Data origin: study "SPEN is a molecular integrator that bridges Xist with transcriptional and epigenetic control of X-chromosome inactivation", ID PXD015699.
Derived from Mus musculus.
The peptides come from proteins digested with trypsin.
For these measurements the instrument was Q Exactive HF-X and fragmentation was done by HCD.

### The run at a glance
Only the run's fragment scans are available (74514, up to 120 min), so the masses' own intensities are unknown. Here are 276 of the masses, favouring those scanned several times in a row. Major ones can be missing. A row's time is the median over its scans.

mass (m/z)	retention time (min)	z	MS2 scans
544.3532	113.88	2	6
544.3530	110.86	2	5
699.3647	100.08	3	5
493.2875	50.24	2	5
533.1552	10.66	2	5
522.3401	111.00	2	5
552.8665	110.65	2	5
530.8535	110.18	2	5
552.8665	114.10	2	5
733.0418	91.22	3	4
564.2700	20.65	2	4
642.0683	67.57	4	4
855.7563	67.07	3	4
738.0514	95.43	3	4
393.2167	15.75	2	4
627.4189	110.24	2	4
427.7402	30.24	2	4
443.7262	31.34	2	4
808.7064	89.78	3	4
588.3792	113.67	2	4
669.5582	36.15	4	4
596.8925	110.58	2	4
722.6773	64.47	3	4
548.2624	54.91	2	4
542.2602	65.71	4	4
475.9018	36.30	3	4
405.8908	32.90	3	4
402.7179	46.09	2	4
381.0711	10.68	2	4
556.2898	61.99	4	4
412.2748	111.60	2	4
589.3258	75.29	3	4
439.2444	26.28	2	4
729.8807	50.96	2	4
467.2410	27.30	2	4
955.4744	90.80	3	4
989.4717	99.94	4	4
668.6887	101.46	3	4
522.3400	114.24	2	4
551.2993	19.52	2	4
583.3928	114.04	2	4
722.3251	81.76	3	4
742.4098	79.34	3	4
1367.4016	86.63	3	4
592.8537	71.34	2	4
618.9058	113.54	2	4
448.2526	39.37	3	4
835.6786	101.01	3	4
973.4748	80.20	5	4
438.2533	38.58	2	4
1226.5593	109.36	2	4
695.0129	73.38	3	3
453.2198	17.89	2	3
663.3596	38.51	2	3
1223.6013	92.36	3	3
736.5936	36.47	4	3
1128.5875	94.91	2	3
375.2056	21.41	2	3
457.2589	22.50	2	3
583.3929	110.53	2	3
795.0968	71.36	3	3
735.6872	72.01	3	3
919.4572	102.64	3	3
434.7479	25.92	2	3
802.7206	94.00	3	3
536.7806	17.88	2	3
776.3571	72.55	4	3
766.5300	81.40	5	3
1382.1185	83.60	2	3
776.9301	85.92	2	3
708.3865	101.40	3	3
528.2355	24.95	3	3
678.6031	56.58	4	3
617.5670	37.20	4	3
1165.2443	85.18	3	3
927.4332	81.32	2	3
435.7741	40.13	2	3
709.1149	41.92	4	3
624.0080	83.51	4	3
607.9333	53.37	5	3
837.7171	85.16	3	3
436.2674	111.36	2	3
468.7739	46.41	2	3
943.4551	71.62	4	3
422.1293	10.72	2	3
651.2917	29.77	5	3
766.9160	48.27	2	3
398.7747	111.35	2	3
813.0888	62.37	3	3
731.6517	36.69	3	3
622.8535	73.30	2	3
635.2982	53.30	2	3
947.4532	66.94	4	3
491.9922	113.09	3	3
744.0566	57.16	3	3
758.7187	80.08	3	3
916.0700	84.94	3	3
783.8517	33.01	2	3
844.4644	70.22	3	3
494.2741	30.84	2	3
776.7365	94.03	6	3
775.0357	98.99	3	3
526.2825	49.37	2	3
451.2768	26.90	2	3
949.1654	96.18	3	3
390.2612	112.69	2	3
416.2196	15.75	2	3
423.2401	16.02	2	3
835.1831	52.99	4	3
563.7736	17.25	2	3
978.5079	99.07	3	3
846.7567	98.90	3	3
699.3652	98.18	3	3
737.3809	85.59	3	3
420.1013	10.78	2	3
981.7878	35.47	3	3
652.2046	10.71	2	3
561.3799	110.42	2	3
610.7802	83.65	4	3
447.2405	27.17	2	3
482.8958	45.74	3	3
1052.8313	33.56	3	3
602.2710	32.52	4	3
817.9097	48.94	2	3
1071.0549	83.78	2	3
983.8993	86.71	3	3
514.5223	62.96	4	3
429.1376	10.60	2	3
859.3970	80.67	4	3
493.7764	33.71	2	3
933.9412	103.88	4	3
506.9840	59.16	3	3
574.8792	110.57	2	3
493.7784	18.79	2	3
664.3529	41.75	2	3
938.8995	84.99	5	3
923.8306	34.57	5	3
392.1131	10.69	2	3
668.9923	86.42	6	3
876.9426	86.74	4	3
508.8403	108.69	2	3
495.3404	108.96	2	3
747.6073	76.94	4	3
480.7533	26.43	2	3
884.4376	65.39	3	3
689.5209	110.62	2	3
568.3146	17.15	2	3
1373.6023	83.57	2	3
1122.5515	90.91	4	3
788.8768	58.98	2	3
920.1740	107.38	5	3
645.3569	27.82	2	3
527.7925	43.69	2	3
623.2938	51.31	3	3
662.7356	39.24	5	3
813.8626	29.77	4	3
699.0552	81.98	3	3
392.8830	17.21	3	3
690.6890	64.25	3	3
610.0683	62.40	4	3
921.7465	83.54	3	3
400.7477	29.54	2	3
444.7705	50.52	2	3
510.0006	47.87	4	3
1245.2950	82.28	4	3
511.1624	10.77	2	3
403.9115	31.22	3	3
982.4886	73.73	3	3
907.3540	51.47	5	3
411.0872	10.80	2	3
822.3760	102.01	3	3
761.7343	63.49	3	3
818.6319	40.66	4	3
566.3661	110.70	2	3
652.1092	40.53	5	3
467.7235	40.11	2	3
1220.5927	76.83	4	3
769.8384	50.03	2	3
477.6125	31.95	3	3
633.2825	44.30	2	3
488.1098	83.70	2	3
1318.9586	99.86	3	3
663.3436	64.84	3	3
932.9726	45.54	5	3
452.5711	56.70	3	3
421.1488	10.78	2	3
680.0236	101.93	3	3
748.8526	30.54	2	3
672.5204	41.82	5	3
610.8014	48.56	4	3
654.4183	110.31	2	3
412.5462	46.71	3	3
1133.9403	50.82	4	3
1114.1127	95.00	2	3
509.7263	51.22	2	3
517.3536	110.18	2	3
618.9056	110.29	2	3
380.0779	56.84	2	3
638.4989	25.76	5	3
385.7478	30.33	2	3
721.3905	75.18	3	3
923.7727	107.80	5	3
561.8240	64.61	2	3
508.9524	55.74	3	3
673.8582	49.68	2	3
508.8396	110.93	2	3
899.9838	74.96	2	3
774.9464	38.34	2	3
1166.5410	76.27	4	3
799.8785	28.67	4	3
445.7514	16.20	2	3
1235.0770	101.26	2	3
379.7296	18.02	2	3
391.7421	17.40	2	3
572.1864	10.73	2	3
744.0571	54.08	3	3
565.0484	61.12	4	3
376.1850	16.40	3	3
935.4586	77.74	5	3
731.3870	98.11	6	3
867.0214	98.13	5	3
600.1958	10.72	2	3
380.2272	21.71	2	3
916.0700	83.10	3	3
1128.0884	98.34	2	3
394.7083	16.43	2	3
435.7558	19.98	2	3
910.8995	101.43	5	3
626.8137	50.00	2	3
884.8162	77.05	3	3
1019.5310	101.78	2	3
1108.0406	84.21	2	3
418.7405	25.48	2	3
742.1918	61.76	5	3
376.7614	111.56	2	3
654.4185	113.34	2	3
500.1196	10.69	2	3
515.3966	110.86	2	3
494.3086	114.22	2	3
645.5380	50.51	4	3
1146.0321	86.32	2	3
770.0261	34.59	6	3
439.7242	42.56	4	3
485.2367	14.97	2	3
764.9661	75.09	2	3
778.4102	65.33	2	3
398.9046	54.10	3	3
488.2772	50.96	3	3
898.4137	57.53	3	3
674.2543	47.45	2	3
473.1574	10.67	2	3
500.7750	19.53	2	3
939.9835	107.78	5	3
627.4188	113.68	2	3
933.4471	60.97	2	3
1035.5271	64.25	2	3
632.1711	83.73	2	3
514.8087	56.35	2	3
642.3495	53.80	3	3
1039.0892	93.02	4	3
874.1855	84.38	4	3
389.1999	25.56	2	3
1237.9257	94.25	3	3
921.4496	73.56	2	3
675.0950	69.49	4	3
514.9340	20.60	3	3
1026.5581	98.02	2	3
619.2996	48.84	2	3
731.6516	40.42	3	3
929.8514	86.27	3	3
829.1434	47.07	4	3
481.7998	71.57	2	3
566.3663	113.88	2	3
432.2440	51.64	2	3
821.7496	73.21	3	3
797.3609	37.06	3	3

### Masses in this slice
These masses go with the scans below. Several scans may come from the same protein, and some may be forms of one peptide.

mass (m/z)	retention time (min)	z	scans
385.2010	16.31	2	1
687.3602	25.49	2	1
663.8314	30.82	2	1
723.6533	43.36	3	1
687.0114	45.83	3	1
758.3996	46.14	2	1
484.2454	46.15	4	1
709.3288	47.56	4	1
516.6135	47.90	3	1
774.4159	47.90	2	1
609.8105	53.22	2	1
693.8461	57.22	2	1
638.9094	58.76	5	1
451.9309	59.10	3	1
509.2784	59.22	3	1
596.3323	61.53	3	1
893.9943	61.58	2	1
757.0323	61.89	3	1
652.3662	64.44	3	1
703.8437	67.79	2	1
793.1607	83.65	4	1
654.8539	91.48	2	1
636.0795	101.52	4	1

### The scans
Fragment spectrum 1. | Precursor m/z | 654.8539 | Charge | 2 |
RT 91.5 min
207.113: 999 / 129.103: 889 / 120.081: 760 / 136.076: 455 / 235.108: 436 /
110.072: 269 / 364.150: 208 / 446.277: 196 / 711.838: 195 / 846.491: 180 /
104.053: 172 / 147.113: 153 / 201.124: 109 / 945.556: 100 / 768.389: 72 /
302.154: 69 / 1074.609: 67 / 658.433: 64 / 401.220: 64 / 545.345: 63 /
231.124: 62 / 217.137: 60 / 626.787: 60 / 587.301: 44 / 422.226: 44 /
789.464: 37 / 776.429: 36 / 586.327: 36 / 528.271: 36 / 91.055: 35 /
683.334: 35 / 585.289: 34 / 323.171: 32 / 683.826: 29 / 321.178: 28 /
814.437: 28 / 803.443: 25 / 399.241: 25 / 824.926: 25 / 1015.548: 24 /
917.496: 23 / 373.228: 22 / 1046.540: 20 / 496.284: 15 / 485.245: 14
Leading candidate: SFEVGMLVWLK
How sure: confident
Fragment annotation:
  104.053 imm. M
  120.081 imm. F
  129.103 y1-H2O
  147.113 y1
  207.113 a2
  235.108 b2
  302.154 internal GML
  364.150 b3
  399.241 internal LVW
  401.220 internal VGML
  446.277 y3
  545.345 y4
  658.433 y5
  789.464 y6
  846.491 y7
  945.556 y8
  1074.609 y9

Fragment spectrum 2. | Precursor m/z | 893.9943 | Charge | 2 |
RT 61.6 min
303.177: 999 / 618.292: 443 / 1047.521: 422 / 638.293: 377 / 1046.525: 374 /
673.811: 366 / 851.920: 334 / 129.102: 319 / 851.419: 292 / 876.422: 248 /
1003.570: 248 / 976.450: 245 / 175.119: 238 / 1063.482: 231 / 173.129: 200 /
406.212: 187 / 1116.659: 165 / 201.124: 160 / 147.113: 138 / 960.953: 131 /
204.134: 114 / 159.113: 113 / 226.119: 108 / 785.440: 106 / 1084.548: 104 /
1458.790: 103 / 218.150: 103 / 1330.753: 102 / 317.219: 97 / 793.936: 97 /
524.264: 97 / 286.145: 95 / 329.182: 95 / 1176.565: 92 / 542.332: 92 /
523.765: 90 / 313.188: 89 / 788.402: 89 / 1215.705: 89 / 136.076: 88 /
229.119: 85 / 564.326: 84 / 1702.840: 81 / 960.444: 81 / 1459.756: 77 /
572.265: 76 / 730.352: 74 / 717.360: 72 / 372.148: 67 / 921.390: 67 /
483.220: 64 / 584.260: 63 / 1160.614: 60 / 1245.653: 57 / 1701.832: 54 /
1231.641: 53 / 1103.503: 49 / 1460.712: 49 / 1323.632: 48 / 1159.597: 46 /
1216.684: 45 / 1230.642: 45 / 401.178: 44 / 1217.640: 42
Leading candidate: SIQQDVLGTRFPQLGK
How sure: confident
Fragment annotation:
  129.102 y1-H2O
  147.113 y1
  173.129 a2
  201.124 b2
  204.134 y2
  317.219 y3
  329.182 b3
  542.332 y5
  572.265 b5
  793.936 y14 2+
  1003.570 y9
  1116.659 y10
  1215.705 y11
  1245.653 b11
  1330.753 y12
  1458.790 y13
Probably mixed in: FASGTFLSPSASVQECR (2+, m/z 893.92): y1 175.119, y9 976.450, y10 1063.482, y11 1176.565, y12 1323.632

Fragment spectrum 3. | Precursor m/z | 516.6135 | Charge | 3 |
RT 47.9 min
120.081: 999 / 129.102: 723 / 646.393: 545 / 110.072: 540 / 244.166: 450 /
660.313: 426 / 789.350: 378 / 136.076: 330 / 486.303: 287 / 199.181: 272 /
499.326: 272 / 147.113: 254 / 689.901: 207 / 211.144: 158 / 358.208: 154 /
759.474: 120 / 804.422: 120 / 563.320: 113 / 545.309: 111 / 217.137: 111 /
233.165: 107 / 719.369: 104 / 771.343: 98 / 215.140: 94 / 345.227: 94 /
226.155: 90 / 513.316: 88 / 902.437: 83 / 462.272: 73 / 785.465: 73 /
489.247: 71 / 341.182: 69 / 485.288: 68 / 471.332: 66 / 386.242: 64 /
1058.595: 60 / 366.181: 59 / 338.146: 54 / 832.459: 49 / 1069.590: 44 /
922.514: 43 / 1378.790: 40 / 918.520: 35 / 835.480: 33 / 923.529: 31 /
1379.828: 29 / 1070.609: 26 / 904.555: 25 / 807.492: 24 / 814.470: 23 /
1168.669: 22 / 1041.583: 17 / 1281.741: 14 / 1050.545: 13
Leading candidate: KASVLFIEGNMNPK
How sure: confident
Fragment annotation:
  120.081 imm. F
  129.102 y1-H2O
  147.113 y1
  226.155 y2-H2O
  244.166 y2
  341.182 y3-NH3
  358.208 y3
  386.242 b4
  471.332 a5
  489.247 y4
  499.326 b5
  646.393 b6
  660.313 y6
  759.474 b7
  771.343 y7-H2O
  789.350 y7
  902.437 y8
  1041.583 b10-H2O
Probably mixed in: KYVATLGVEVHPLVFHTNRGPIK (5+, m/z 515.90): b4 462.272, b5 563.320, y7 785.465, y9 1069.590, y11 1281.741, y12 1378.790

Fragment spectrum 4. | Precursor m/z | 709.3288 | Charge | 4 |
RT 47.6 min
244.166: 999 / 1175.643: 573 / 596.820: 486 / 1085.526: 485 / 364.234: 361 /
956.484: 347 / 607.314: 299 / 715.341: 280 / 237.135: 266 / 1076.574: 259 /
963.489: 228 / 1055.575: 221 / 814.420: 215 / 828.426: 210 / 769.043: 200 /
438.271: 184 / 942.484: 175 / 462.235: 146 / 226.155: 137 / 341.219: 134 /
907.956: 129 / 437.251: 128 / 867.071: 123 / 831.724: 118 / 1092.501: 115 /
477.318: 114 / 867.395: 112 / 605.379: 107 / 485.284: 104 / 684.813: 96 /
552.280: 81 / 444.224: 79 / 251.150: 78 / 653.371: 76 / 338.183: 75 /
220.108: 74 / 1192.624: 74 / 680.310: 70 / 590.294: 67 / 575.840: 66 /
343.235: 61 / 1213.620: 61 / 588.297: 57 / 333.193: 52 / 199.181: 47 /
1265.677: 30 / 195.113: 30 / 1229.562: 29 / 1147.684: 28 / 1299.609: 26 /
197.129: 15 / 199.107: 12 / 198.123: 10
Leading candidate: VHTGFEWNKYNQTHYDFDNPPPK
How sure: fairly confident
Fragment annotation:
  226.155 y2-H2O
  237.135 b2
  244.166 y2
  338.183 b3
  341.219 y3
  438.271 y4
  680.310 b11-NH3 2+
  1092.501 y9
  1229.562 y10
Probably mixed in: ILHLQGEGDIVPK (2+, m/z 709.90): y3 343.235, b3 364.234, b4 477.318, b5 605.379, y9 942.484, b9 963.489, y10 1055.575, b10 1076.574, b11 1175.643

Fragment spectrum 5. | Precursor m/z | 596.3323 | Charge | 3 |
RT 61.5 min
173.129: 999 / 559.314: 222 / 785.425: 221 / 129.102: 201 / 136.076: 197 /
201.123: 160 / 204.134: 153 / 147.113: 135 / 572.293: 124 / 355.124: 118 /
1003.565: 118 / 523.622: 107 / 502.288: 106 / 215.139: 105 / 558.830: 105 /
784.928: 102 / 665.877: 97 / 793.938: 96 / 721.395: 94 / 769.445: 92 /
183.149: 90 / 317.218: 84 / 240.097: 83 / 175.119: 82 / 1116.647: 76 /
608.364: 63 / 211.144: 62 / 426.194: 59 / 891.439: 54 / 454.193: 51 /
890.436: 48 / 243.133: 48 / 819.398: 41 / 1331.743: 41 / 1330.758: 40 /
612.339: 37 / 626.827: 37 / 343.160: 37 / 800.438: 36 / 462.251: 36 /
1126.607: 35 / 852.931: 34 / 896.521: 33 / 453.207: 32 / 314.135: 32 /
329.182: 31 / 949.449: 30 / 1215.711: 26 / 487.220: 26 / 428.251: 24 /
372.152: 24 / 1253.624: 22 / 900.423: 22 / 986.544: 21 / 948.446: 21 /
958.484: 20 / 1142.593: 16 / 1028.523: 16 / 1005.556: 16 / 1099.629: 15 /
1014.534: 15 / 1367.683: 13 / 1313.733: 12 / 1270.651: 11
The same neutral mass as scan 2, at another charge and at about the same time. Recurring here: scan 2's y1, y2, y3, y9, y10, y11, y12 and y14 2+.
Leading candidate: SIQQDVLGTRFPQLGK
How sure: confident
Fragment annotation:
  129.102 y1-H2O
  147.113 y1
  173.129 a2
  201.123 b2
  204.134 y2
  317.218 y3
  329.182 b3
  343.160 internal QDV
  372.152 internal QQD
  428.251 y4-NH3
  502.288 y9 2+
  558.830 y10 2+
  608.364 y11 2+
  665.877 y12 2+
  721.395 y13-NH3 2+
  784.928 y14-H2O 2+
  785.425 y14-NH3 2+
  793.938 y14 2+
  986.544 y9-NH3
  1003.565 y9
  1099.629 y10-NH3
  1116.647 y10
  1215.711 y11
  1313.733 y12-NH3
  1330.758 y12

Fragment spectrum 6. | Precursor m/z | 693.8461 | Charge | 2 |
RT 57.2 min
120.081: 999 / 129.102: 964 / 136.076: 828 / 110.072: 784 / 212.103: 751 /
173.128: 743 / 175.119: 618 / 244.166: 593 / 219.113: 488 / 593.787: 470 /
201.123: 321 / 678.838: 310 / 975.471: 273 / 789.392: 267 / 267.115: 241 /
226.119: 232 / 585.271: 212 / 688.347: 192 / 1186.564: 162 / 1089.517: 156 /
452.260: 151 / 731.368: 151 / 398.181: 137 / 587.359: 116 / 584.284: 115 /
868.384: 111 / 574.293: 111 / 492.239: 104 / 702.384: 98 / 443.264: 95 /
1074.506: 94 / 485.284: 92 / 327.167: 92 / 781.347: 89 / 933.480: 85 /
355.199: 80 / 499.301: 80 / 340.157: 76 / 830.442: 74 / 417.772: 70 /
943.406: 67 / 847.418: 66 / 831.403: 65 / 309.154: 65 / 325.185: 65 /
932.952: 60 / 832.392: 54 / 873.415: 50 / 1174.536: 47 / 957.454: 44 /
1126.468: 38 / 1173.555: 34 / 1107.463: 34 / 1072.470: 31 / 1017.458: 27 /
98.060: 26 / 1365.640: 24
Leading candidate: SLPNWTNMAQPK
How sure: confident
Fragment annotation:
  129.102 y1-H2O
  173.128 a2
  201.123 b2
  244.166 y2
  325.185 internal LPN
  355.199 y3-NH3
  398.181 internal PNW
  443.264 y4
  585.271 y10-NH3 2+
  593.787 y10 2+
  688.347 y6
  789.392 y7
  957.454 y8-H2O
  975.471 y8
  1089.517 y9
  1186.564 y10

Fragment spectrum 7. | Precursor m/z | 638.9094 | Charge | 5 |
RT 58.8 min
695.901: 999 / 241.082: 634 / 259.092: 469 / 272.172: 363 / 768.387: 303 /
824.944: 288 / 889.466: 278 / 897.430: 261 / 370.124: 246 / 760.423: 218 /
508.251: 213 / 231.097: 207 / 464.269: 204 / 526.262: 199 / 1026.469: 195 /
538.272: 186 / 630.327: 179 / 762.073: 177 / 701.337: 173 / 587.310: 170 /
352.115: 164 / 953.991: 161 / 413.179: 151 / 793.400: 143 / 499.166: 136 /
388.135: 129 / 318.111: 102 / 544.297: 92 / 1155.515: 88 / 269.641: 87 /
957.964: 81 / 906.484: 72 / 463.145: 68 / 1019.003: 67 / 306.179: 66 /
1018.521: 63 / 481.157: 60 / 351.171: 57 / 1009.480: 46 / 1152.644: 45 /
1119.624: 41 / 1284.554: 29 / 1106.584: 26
Leading candidate: STHSLLEEEEEEEEEPPRILLYHEPR
How sure: confident
Fragment annotation:
  231.097 internal EE-CO
  241.082 internal EE-H2O
  259.092 internal EE
  269.641 y4 2+
  272.172 y2
  351.171 y5 2+
  370.124 internal EEE-H2O
  388.135 internal EEE
  413.179 b4
  464.269 y11 3+
  508.251 b5-H2O
  526.262 b5
  538.272 y4
  695.901 y11 2+
  701.337 y5
  760.423 y12 2+
  768.387 b7
  824.944 y13 2+
  889.466 y14 2+
  897.430 b8
  953.991 y15 2+
  1026.469 b9
  1155.515 b10
  1284.554 b11

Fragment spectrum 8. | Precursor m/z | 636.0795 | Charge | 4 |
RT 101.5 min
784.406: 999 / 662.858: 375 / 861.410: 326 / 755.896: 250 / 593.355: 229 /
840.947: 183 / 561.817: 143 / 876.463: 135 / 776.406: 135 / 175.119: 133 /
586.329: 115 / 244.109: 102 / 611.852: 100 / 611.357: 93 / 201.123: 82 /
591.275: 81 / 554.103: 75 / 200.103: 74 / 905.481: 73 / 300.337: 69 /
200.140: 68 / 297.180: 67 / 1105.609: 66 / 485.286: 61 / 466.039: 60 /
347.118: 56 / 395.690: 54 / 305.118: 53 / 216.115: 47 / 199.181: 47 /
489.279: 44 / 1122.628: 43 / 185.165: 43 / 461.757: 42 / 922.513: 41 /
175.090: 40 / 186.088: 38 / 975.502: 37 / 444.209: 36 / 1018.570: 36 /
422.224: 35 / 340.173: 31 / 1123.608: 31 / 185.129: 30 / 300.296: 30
Leading candidate: AKEDFAQAIGWCVSLITDYRVR
How sure: confident
Fragment annotation:
  175.119 y1
  185.129 internal AI
  200.103 internal AQ
  200.140 b2
  201.123 internal SL
  216.115 internal GW-CO
  244.109 internal GW
  297.180 y4 2+
  347.118 internal GWC
  395.690 b7 2+
  444.209 b4
  461.757 y7 2+
  561.817 y9 2+
  591.275 b5
  593.355 y4
  611.357 y10 2+
  662.858 y11 2+
  755.896 y12 2+
  784.406 y13 2+
  840.947 y14 2+
  861.410 b8
  876.463 y15 2+
  905.481 y7-NH3
  922.513 y7
  1018.570 y8-NH3
  1105.609 y9-NH3
  1122.628 y9

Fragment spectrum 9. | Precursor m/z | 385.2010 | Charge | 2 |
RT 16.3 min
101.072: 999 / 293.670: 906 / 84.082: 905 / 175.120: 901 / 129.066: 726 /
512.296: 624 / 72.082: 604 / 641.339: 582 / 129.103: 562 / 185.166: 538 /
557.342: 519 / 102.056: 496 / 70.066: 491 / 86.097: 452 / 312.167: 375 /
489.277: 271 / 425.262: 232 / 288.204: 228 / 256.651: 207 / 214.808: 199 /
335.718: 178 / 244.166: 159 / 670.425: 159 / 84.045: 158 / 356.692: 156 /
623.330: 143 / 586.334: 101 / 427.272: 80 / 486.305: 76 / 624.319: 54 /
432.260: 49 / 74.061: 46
Leading candidate: GAESHLR
How sure: confident
Fragment annotation:
  84.045 imm. E-H2O
  86.097 imm. L/I
  101.072 a2
  102.056 imm. E
  129.066 b2
  175.120 y1
  256.651 y4 2+
  288.204 y2
  312.167 y5-H2O 2+
  356.692 y6 2+
  425.262 y3
  512.296 y4
  623.330 y5-H2O
  641.339 y5

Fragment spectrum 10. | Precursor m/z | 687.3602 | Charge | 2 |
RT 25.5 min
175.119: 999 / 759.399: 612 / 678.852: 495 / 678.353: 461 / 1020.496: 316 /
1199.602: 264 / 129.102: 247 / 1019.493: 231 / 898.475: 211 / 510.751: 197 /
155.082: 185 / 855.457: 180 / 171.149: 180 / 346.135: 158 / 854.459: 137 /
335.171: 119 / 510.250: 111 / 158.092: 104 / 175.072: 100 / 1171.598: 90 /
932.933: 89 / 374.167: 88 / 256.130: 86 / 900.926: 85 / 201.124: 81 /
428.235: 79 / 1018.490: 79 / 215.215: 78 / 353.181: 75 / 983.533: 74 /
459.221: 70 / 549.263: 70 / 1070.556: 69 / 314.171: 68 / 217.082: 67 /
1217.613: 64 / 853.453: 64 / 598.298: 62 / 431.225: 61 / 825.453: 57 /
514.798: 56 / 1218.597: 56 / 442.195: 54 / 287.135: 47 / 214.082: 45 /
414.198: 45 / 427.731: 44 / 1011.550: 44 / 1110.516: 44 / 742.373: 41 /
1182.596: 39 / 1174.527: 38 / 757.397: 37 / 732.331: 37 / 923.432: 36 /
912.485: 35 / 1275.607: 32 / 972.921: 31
Leading candidate: SSGNIRPLSASER
How sure: confident
Fragment annotation:
  158.092 y1-NH3
  175.072 b2
  175.119 y1
  201.124 internal LS
  214.082 b3-H2O
  217.082 internal SE
  287.135 y2-NH3
  346.135 b4
  374.167 y3-NH3
  431.225 a5
  442.195 b5-NH3
  459.221 b5
  514.798 y9 2+
  549.263 y5
  598.298 b6-NH3
  678.353 precursor-H2O 2+
  678.852 precursor-NH3 2+
  742.373 y7-NH3
  759.399 y7
  825.453 b8
  898.475 y8-NH3
  912.485 b9
  983.533 b10
  1011.550 y9-NH3
  1070.556 b11
  1199.602 b12

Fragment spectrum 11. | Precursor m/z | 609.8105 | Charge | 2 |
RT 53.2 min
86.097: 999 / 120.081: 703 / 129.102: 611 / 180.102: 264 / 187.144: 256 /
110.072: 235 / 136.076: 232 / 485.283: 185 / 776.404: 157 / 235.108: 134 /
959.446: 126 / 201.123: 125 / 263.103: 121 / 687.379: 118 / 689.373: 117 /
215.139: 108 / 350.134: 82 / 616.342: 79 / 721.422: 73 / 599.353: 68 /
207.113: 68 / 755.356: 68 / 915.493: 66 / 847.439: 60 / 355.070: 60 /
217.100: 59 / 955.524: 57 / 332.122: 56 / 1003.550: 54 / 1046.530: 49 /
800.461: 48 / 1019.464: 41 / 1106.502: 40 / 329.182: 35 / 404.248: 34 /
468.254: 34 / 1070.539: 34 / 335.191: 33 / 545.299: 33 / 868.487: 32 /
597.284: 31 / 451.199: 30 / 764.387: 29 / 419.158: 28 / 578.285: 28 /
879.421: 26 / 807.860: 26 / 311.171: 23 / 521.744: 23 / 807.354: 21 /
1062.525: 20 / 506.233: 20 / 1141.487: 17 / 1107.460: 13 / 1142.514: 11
Leading candidate: TAMDLAAEQLR
How sure: confident
Fragment annotation:
  86.097 imm. L/I
  335.191 y6-H2O 2+
  419.158 b4
  545.299 y4
  616.342 y5
  687.379 y6
  800.461 y7
  915.493 y8
  1046.530 y9
Probably mixed in: FDSFLGFKEK (2+, m/z 609.31): b2 263.103, b3 350.134, y3 404.248, y6 721.422, y7 868.487, y8 955.524

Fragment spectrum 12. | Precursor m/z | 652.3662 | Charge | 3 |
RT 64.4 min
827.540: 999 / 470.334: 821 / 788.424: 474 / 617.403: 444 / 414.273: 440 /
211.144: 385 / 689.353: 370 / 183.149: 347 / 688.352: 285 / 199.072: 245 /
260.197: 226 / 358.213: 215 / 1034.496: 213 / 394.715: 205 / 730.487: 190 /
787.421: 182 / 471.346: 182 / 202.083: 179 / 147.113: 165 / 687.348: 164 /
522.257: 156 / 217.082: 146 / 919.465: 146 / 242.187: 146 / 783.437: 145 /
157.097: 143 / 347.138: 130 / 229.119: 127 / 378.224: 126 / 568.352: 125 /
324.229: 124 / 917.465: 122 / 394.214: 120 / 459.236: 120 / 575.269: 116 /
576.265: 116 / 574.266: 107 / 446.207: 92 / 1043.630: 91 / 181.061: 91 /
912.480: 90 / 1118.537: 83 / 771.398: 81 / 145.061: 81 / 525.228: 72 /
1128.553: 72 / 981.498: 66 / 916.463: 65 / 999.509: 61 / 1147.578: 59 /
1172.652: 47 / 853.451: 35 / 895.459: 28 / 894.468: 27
Leading candidate: LKQEQGVESEPLFPILK
How sure: confident
Fragment annotation:
  147.113 y1
  157.097 internal GV
  183.149 internal PL-CO
  199.072 internal ES-H2O
  211.144 internal PL
  217.082 internal ES
  229.119 internal VE
  242.187 b2
  260.197 y2
  324.229 internal PIL
  358.213 internal PLF
  414.273 y7 2+
  470.334 y4
  568.352 internal PLFPI
  617.403 y5
  730.487 y6
  783.437 b7
  827.540 y7
  894.468 b8-H2O
  895.459 b8-NH3
  912.480 b8
  981.498 b9-H2O
  999.509 b9
  1128.553 b10
  1172.652 y10

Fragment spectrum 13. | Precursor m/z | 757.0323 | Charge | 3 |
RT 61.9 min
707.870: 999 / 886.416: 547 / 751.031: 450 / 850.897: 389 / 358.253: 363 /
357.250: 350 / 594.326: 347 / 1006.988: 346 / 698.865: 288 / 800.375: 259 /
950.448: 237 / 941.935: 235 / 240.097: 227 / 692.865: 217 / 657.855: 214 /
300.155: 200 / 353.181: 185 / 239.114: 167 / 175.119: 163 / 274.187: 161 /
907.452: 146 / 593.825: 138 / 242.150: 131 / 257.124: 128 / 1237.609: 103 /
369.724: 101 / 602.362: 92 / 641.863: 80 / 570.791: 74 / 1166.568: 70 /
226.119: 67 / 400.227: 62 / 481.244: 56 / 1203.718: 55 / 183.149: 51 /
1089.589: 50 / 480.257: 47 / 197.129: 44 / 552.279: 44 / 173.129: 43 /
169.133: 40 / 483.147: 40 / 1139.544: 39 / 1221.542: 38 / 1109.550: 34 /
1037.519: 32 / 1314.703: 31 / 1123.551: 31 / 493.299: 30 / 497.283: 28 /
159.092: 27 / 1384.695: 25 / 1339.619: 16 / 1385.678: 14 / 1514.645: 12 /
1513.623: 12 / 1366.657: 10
Leading candidate: QQLQATGDASESAEDIFFRR
How sure: fairly confident
Fragment annotation:
  175.119 y1
  239.114 b2-H2O
  240.097 b2-NH3
  242.150 internal QL
  257.124 b2
  353.181 b3-NH3
  369.724 y5 2+
  480.257 b4-H2O
  481.244 b4-NH3
  552.279 b5-NH3
  570.791 y9 2+
  751.031 precursor-H2O 3+
  800.375 y14 2+
  850.897 y15 2+
  886.416 y16 2+
  941.935 y17-NH3 2+
  950.448 y17 2+
  1006.988 y18 2+
  1123.551 y9-NH3
  1339.619 y11-NH3

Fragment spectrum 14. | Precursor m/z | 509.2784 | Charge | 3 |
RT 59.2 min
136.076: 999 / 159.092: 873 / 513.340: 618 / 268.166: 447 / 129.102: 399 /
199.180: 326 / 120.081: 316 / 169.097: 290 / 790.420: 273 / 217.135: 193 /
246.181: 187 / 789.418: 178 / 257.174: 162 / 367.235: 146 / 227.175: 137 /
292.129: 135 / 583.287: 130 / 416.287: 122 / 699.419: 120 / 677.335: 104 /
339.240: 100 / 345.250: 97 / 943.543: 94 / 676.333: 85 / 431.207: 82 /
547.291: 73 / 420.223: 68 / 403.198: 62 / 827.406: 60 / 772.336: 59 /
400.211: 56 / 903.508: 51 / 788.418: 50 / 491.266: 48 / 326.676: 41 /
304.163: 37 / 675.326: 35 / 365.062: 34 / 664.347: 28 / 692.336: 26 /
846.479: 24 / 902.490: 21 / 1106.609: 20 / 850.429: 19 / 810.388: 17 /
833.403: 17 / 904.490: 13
Leading candidate: YQKYPFWPAVVK
How sure: confident
Fragment annotation:
  120.081 imm. F
  129.102 y1-H2O
  136.076 imm. Y
  159.092 imm. W
  169.097 internal PA
  246.181 y2
  257.174 y5 2+
  268.166 internal PAV
  292.129 b2
  345.250 y3
  367.235 internal PAVV
  403.198 b3-NH3
  416.287 y4
  420.223 b3
  431.207 internal PFW
  513.340 y5
  583.287 b4
  699.419 y6
  810.388 b6-NH3
  827.406 b6
  846.479 y7
  943.543 y8
  1106.609 y9

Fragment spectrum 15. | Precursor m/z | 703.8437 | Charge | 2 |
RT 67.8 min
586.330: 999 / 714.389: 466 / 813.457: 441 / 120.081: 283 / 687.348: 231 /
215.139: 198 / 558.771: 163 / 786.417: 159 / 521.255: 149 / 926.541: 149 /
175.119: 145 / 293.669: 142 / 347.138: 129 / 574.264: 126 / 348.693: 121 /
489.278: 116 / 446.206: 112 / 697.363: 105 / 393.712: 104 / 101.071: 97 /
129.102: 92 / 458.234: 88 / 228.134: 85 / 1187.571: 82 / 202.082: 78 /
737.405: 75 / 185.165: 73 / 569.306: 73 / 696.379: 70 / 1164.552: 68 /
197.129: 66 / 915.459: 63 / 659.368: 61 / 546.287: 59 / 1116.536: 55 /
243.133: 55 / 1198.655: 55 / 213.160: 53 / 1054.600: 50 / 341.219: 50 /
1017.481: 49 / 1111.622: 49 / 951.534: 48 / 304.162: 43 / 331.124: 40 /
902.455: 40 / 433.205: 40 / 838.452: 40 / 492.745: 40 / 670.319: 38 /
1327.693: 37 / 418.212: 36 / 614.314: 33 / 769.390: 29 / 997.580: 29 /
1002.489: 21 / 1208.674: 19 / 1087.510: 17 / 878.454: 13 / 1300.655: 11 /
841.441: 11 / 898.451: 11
Leading candidate: EIFDNELLEER
How sure: confident
Fragment annotation:
  120.081 imm. F
  175.119 y1
  215.139 a2
  243.133 b2
  304.162 y2
  433.205 y3
  546.287 y4
  574.264 y9-NH3 2+
  659.368 y5
  902.455 y7
  1017.481 y8
  1164.552 y9

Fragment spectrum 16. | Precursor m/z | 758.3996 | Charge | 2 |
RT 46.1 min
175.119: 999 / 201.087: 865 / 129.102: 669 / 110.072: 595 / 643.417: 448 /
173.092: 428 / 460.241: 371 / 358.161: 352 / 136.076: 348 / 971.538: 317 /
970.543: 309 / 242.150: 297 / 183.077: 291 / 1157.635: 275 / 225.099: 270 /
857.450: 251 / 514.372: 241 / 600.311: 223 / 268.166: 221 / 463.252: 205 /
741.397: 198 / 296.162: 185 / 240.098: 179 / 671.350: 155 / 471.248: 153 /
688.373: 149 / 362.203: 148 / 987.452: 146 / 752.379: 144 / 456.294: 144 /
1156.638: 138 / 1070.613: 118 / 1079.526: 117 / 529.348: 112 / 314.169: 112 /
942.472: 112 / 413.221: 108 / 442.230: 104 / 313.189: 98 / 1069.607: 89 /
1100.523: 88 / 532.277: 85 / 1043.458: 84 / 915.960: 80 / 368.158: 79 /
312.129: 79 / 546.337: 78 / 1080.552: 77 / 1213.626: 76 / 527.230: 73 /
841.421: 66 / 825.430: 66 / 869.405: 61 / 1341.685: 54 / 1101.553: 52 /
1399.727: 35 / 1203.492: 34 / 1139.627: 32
Leading candidate: AMREQELELLQR
How sure: fairly confident
Fragment annotation:
  175.119 y1
  529.348 y4
  671.350 b11 2+
  987.452 b8
  1100.523 b9
  1139.627 y9-H2O
  1157.635 y9
  1213.626 b10
  1341.685 b11
Probably mixed in: EAIQCVDNNQSVLVSAHTSAGK (3+, m/z 757.71): b2 201.087, b3 314.169, y4 362.203, b4 442.230, y5 463.252, y6 600.311, y9 857.450, y11 1069.607, y12 1156.638

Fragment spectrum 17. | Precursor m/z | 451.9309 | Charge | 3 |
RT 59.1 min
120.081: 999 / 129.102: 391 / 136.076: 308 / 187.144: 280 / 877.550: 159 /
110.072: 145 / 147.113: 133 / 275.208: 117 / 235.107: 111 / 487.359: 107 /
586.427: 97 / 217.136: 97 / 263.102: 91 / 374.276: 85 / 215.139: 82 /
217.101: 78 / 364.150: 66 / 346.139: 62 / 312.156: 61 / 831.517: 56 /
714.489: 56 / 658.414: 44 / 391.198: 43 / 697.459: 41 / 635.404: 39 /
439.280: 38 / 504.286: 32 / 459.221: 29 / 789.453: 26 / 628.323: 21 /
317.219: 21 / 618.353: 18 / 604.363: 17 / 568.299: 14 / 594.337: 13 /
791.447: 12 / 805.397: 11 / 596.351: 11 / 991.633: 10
Leading candidate: FDTIYQVLVKK
How sure: confident
Fragment annotation:
  120.081 imm. F
  129.102 y1-H2O
  136.076 imm. Y
  147.113 y1
  187.144 internal TI-CO
  215.139 internal TI
  235.107 a2
  263.102 b2
  275.208 y2
  346.139 b3-H2O
  364.150 b3
  374.276 y3
  391.198 internal YQV
  439.280 y7 2+
  459.221 b4-H2O
  487.359 y4
  586.427 y5
  697.459 y6-NH3
  714.489 y6
  877.550 y7

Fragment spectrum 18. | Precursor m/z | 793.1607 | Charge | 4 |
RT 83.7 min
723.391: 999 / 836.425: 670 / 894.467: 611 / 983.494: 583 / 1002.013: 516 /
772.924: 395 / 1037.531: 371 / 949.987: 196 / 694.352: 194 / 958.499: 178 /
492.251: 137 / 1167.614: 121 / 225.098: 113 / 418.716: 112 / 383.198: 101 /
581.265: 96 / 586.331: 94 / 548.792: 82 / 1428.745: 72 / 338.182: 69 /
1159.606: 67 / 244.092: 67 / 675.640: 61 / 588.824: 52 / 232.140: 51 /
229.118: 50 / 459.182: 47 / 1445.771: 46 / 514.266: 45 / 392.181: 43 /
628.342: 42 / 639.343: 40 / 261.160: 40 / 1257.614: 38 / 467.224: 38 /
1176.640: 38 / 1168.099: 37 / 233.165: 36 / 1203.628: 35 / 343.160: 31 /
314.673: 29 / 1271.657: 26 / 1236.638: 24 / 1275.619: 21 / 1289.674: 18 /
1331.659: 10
Leading candidate: SHIENIAAFLASQNEVPATPLEELTYRR
How sure: confident
Fragment annotation:
  225.098 b2
  229.118 internal EV
  233.165 internal FL-CO
  244.092 internal EN
  261.160 internal FL
  338.182 b3
  343.160 internal NEV
  383.198 b7 2+
  418.716 b8 2+
  459.182 internal SQNE
  467.224 b4
  492.251 b9 2+
  548.792 b10 2+
  581.265 b5
  588.824 y9 2+
  639.343 y10 2+
  694.352 b6
  723.391 y12 2+
  772.924 y13 2+
  836.425 b8
  894.467 y15 2+
  949.987 y16-NH3 2+
  958.499 y16 2+
  983.494 b9
  1002.013 y17 2+
  1037.531 y18 2+
  1159.606 y9-NH3
  1167.614 b11
  1176.640 y9
  1236.638 b12-H2O
  1428.745 y12-NH3
  1445.771 y12

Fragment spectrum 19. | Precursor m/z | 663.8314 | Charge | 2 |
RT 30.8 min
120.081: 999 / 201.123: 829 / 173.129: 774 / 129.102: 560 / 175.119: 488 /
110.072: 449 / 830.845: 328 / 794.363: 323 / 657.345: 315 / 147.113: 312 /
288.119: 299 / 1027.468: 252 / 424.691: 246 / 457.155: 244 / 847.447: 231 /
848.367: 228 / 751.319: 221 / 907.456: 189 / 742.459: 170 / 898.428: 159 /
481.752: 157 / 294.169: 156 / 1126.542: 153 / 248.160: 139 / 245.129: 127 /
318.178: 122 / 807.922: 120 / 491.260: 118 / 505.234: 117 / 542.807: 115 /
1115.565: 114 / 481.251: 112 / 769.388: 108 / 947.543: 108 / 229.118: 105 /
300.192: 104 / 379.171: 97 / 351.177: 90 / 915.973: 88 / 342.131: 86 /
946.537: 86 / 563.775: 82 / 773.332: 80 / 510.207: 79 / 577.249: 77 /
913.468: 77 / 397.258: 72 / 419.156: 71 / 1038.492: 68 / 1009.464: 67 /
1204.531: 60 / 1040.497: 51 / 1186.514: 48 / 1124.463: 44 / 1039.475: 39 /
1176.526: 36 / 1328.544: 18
Leading candidate: SLVEEEDQHLK
How sure: confident
Fragment annotation:
  110.072 imm. H
  129.102 y1-H2O
  147.113 y1
  173.129 a2
  201.123 b2
  300.192 b3
  397.258 y3
  505.234 y8-H2O 2+
  563.775 y9 2+
  769.388 y6
  898.428 y7
  1009.464 y8-H2O
  1027.468 y8
  1126.542 y9
Probably mixed in: TGEMLTSDSASAR (2+, m/z 663.30): y1 175.119, b3 288.119, y5 491.260, y8 794.363, y9 907.456, y10 1038.492

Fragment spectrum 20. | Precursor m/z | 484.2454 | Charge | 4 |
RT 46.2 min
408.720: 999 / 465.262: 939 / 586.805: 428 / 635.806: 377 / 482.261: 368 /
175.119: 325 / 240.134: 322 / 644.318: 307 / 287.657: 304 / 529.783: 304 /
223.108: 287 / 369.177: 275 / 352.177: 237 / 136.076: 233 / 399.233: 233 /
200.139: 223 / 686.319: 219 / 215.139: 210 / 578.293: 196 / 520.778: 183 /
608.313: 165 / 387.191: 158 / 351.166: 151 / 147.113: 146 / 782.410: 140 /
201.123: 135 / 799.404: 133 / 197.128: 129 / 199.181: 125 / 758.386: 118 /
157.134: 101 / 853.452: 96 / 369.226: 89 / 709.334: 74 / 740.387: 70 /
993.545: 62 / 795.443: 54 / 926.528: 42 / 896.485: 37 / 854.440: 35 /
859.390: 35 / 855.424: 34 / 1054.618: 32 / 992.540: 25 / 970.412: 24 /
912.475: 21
Leading candidate: EKEIFDNELLEERNR
How sure: confident
Fragment annotation:
  175.119 y1
  240.134 b2-H2O
  287.657 y4 2+
  352.177 y5 2+
  369.177 b3-H2O
  387.191 b3
  408.720 y6 2+
  465.262 y7 2+
  482.261 b4-H2O
  520.778 y8-H2O 2+
  529.783 y8 2+
  578.293 y9-NH3 2+
  586.805 y9 2+
  635.806 y10-NH3 2+
  644.318 y10 2+
  686.319 y5-NH3
  709.334 y11-NH3 2+
  799.404 y6-NH3
  859.390 b7-NH3

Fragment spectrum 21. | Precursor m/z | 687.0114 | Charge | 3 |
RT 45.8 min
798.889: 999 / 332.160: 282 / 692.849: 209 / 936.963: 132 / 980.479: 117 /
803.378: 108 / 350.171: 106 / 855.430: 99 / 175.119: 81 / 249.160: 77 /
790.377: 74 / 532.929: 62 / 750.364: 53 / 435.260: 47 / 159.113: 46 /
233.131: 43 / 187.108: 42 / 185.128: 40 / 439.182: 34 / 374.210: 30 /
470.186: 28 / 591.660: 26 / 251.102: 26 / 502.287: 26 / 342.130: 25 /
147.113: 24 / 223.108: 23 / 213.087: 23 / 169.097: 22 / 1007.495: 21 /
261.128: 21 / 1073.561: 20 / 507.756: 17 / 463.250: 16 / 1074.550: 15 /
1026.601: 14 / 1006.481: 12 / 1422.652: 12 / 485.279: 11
Leading candidate: VSYIPDEQITQGPENGRR
How sure: confident
Fragment annotation:
  159.113 a2
  169.097 b2-H2O
  175.119 y1
  187.108 b2
  213.087 internal PD
  223.108 internal SY-CO
  251.102 internal SY
  332.160 b3-H2O
  342.130 internal PDE
  350.171 b3
  374.210 internal YIP
  435.260 a4
  463.250 b4
  470.186 internal PDEQ
  502.287 y4
  507.756 y9 2+
  692.849 y12 2+
  750.364 y13 2+
  790.377 y14-NH3 2+
  798.889 y14 2+
  855.430 y15 2+
  936.963 y16 2+
  980.479 y17 2+

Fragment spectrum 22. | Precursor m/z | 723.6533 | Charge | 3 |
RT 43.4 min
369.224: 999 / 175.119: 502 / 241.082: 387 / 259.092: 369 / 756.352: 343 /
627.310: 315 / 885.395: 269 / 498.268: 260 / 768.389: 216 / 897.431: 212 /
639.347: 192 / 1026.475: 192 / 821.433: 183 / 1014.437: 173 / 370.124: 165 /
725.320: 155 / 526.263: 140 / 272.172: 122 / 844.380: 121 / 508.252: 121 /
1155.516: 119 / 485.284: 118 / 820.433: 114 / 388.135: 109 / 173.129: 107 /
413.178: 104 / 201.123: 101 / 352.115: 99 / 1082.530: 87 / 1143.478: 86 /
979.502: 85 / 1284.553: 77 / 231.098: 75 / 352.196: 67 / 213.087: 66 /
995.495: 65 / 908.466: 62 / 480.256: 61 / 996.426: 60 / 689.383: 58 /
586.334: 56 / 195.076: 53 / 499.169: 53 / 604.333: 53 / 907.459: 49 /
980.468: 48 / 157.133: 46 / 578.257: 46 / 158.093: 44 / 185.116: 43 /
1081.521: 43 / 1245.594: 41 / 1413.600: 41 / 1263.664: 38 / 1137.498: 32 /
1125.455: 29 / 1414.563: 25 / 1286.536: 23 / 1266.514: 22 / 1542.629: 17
Relative to scan 7, the neutral mass is about 1021.57 Da lighter. Shared peaks include that scan's b4, b5, b7, b8, b9, b10, b11 and y2. Shifted by that mass, divided by the ion's charge: that scan's y11 2+ to 185.116 (y3 2+ here).
Leading candidate: STHSLLEEEEEEEEEPPR
How sure: confident
Fragment annotation:
  158.093 y1-NH3
  173.129 internal SL-CO
  175.119 y1
  185.116 y3 2+
  201.123 internal SL
  231.098 internal EE-CO
  241.082 internal EE-H2O
  259.092 internal EE
  272.172 y2
  352.196 y3-NH3
  369.224 y3
  370.124 internal EEE-H2O
  388.135 internal EEE
  413.178 b4
  480.256 y4-H2O
  498.268 y4
  508.252 b5-H2O
  526.263 b5
  578.257 b10 2+
  627.310 y5
  639.347 b6
  756.352 y6
  768.389 b7
  885.395 y7
  897.431 b8
  996.426 y8-H2O
  1014.437 y8
  1026.475 b9
  1137.498 b10-H2O
  1143.478 y9
  1155.516 b10
  1284.553 b11
  1413.600 b12

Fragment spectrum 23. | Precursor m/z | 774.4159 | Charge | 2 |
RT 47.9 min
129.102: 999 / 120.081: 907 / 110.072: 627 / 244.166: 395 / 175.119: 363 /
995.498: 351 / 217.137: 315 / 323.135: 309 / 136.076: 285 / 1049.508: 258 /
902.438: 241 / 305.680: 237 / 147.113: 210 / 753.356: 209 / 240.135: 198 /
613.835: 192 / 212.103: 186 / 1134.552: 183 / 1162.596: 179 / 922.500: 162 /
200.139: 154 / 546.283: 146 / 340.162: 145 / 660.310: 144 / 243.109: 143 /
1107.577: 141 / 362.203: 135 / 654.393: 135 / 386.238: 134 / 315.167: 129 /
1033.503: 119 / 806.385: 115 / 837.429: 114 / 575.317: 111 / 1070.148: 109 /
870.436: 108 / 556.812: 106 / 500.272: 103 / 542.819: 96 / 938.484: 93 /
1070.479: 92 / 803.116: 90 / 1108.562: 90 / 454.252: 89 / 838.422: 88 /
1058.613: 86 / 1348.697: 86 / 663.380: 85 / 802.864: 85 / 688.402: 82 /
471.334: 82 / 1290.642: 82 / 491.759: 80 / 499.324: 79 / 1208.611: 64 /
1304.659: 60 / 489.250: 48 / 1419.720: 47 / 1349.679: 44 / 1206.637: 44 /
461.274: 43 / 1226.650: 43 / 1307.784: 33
Same neutral mass as scan 3, in a different charge state and at about the same time. The peaks in common include that scan's b4, b5, y1, y2, y4, y6 and y8.
Leading candidate: KASVLFIEGNMNPK
How sure: confident
Fragment annotation:
  120.081 imm. F
  129.102 y1-H2O
  147.113 y1
  200.139 b2
  244.166 y2
  386.238 b4
  489.250 y4
  499.324 b5
  660.310 y6
  902.438 y8
  1049.508 y9
  1162.596 y10
  1304.659 b12
  1348.697 y12
  1419.720 y13

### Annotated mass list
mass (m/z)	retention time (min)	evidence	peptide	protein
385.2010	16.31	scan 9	GAESHLR	Pwwp3a
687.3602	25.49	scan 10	SSGNIRPLSASER	Pwwp3a
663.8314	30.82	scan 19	SLVEEEDQHLK	Klhl13
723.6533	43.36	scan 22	STHSLLEEEEEEEEEPPR	Pwwp3a
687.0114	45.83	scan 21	VSYIPDEQITQGPENGRR	Igf2bp1
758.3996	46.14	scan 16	AMREQELELLQR	Cactin
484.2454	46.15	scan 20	EKEIFDNELLEERNR	Pwwp3a
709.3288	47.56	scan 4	VHTGFEWNKYNQTHYDFDNPPPK	Cactin
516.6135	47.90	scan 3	KASVLFIEGNMNPK	Pwwp3a
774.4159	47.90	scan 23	KASVLFIEGNMNPK	Pwwp3a
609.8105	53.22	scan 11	TAMDLAAEQLR	Sbf2
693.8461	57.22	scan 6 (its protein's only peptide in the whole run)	SLPNWTNMAQPK	Exoc4 (rests on one peptide)
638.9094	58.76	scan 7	STHSLLEEEEEEEEEPPRILLYHEPR	Pwwp3a
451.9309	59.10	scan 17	FDTIYQVLVKK	Trim25
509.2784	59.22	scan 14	YQKYPFWPAVVK	Pwwp3a
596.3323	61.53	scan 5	SIQQDVLGTRFPQLGK	Pwwp3a
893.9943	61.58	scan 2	SIQQDVLGTRFPQLGK	Pwwp3a
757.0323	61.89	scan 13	QQLQATGDASESAEDIFFRR	Cactin
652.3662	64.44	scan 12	LKQEQGVESEPLFPILK	Cactin
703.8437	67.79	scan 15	EIFDNELLEER	Pwwp3a
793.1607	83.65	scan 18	SHIENIAAFLASQNEVPATPLEELTYRR	Pwwp3a
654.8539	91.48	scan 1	SFEVGMLVWLK	Pwwp3a
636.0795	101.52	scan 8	AKEDFAQAIGWCVSLITDYRVR	Pwwp3a

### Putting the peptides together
- Scans 1, 2, 3, 5, 7, 8, 9, 10, 14, 15, 18, 20, 22 and 23: 12 peptides of PWWP domain-containing DNA repair factor 3A (Pwwp3a, Q6DID5). These scans cover residues 62-89, 275-287, 354-402, 410-423, 449-470, 495-510, 556-562 and 665-679 of its 682 residues.
- Scans 4, 12, 13 and 16: 4 peptides of Splicing factor Cactin (Cactin, Q9CS00). These scans cover residues 281-292, 490-506, 604-623 and 663-685 of its 772 residues.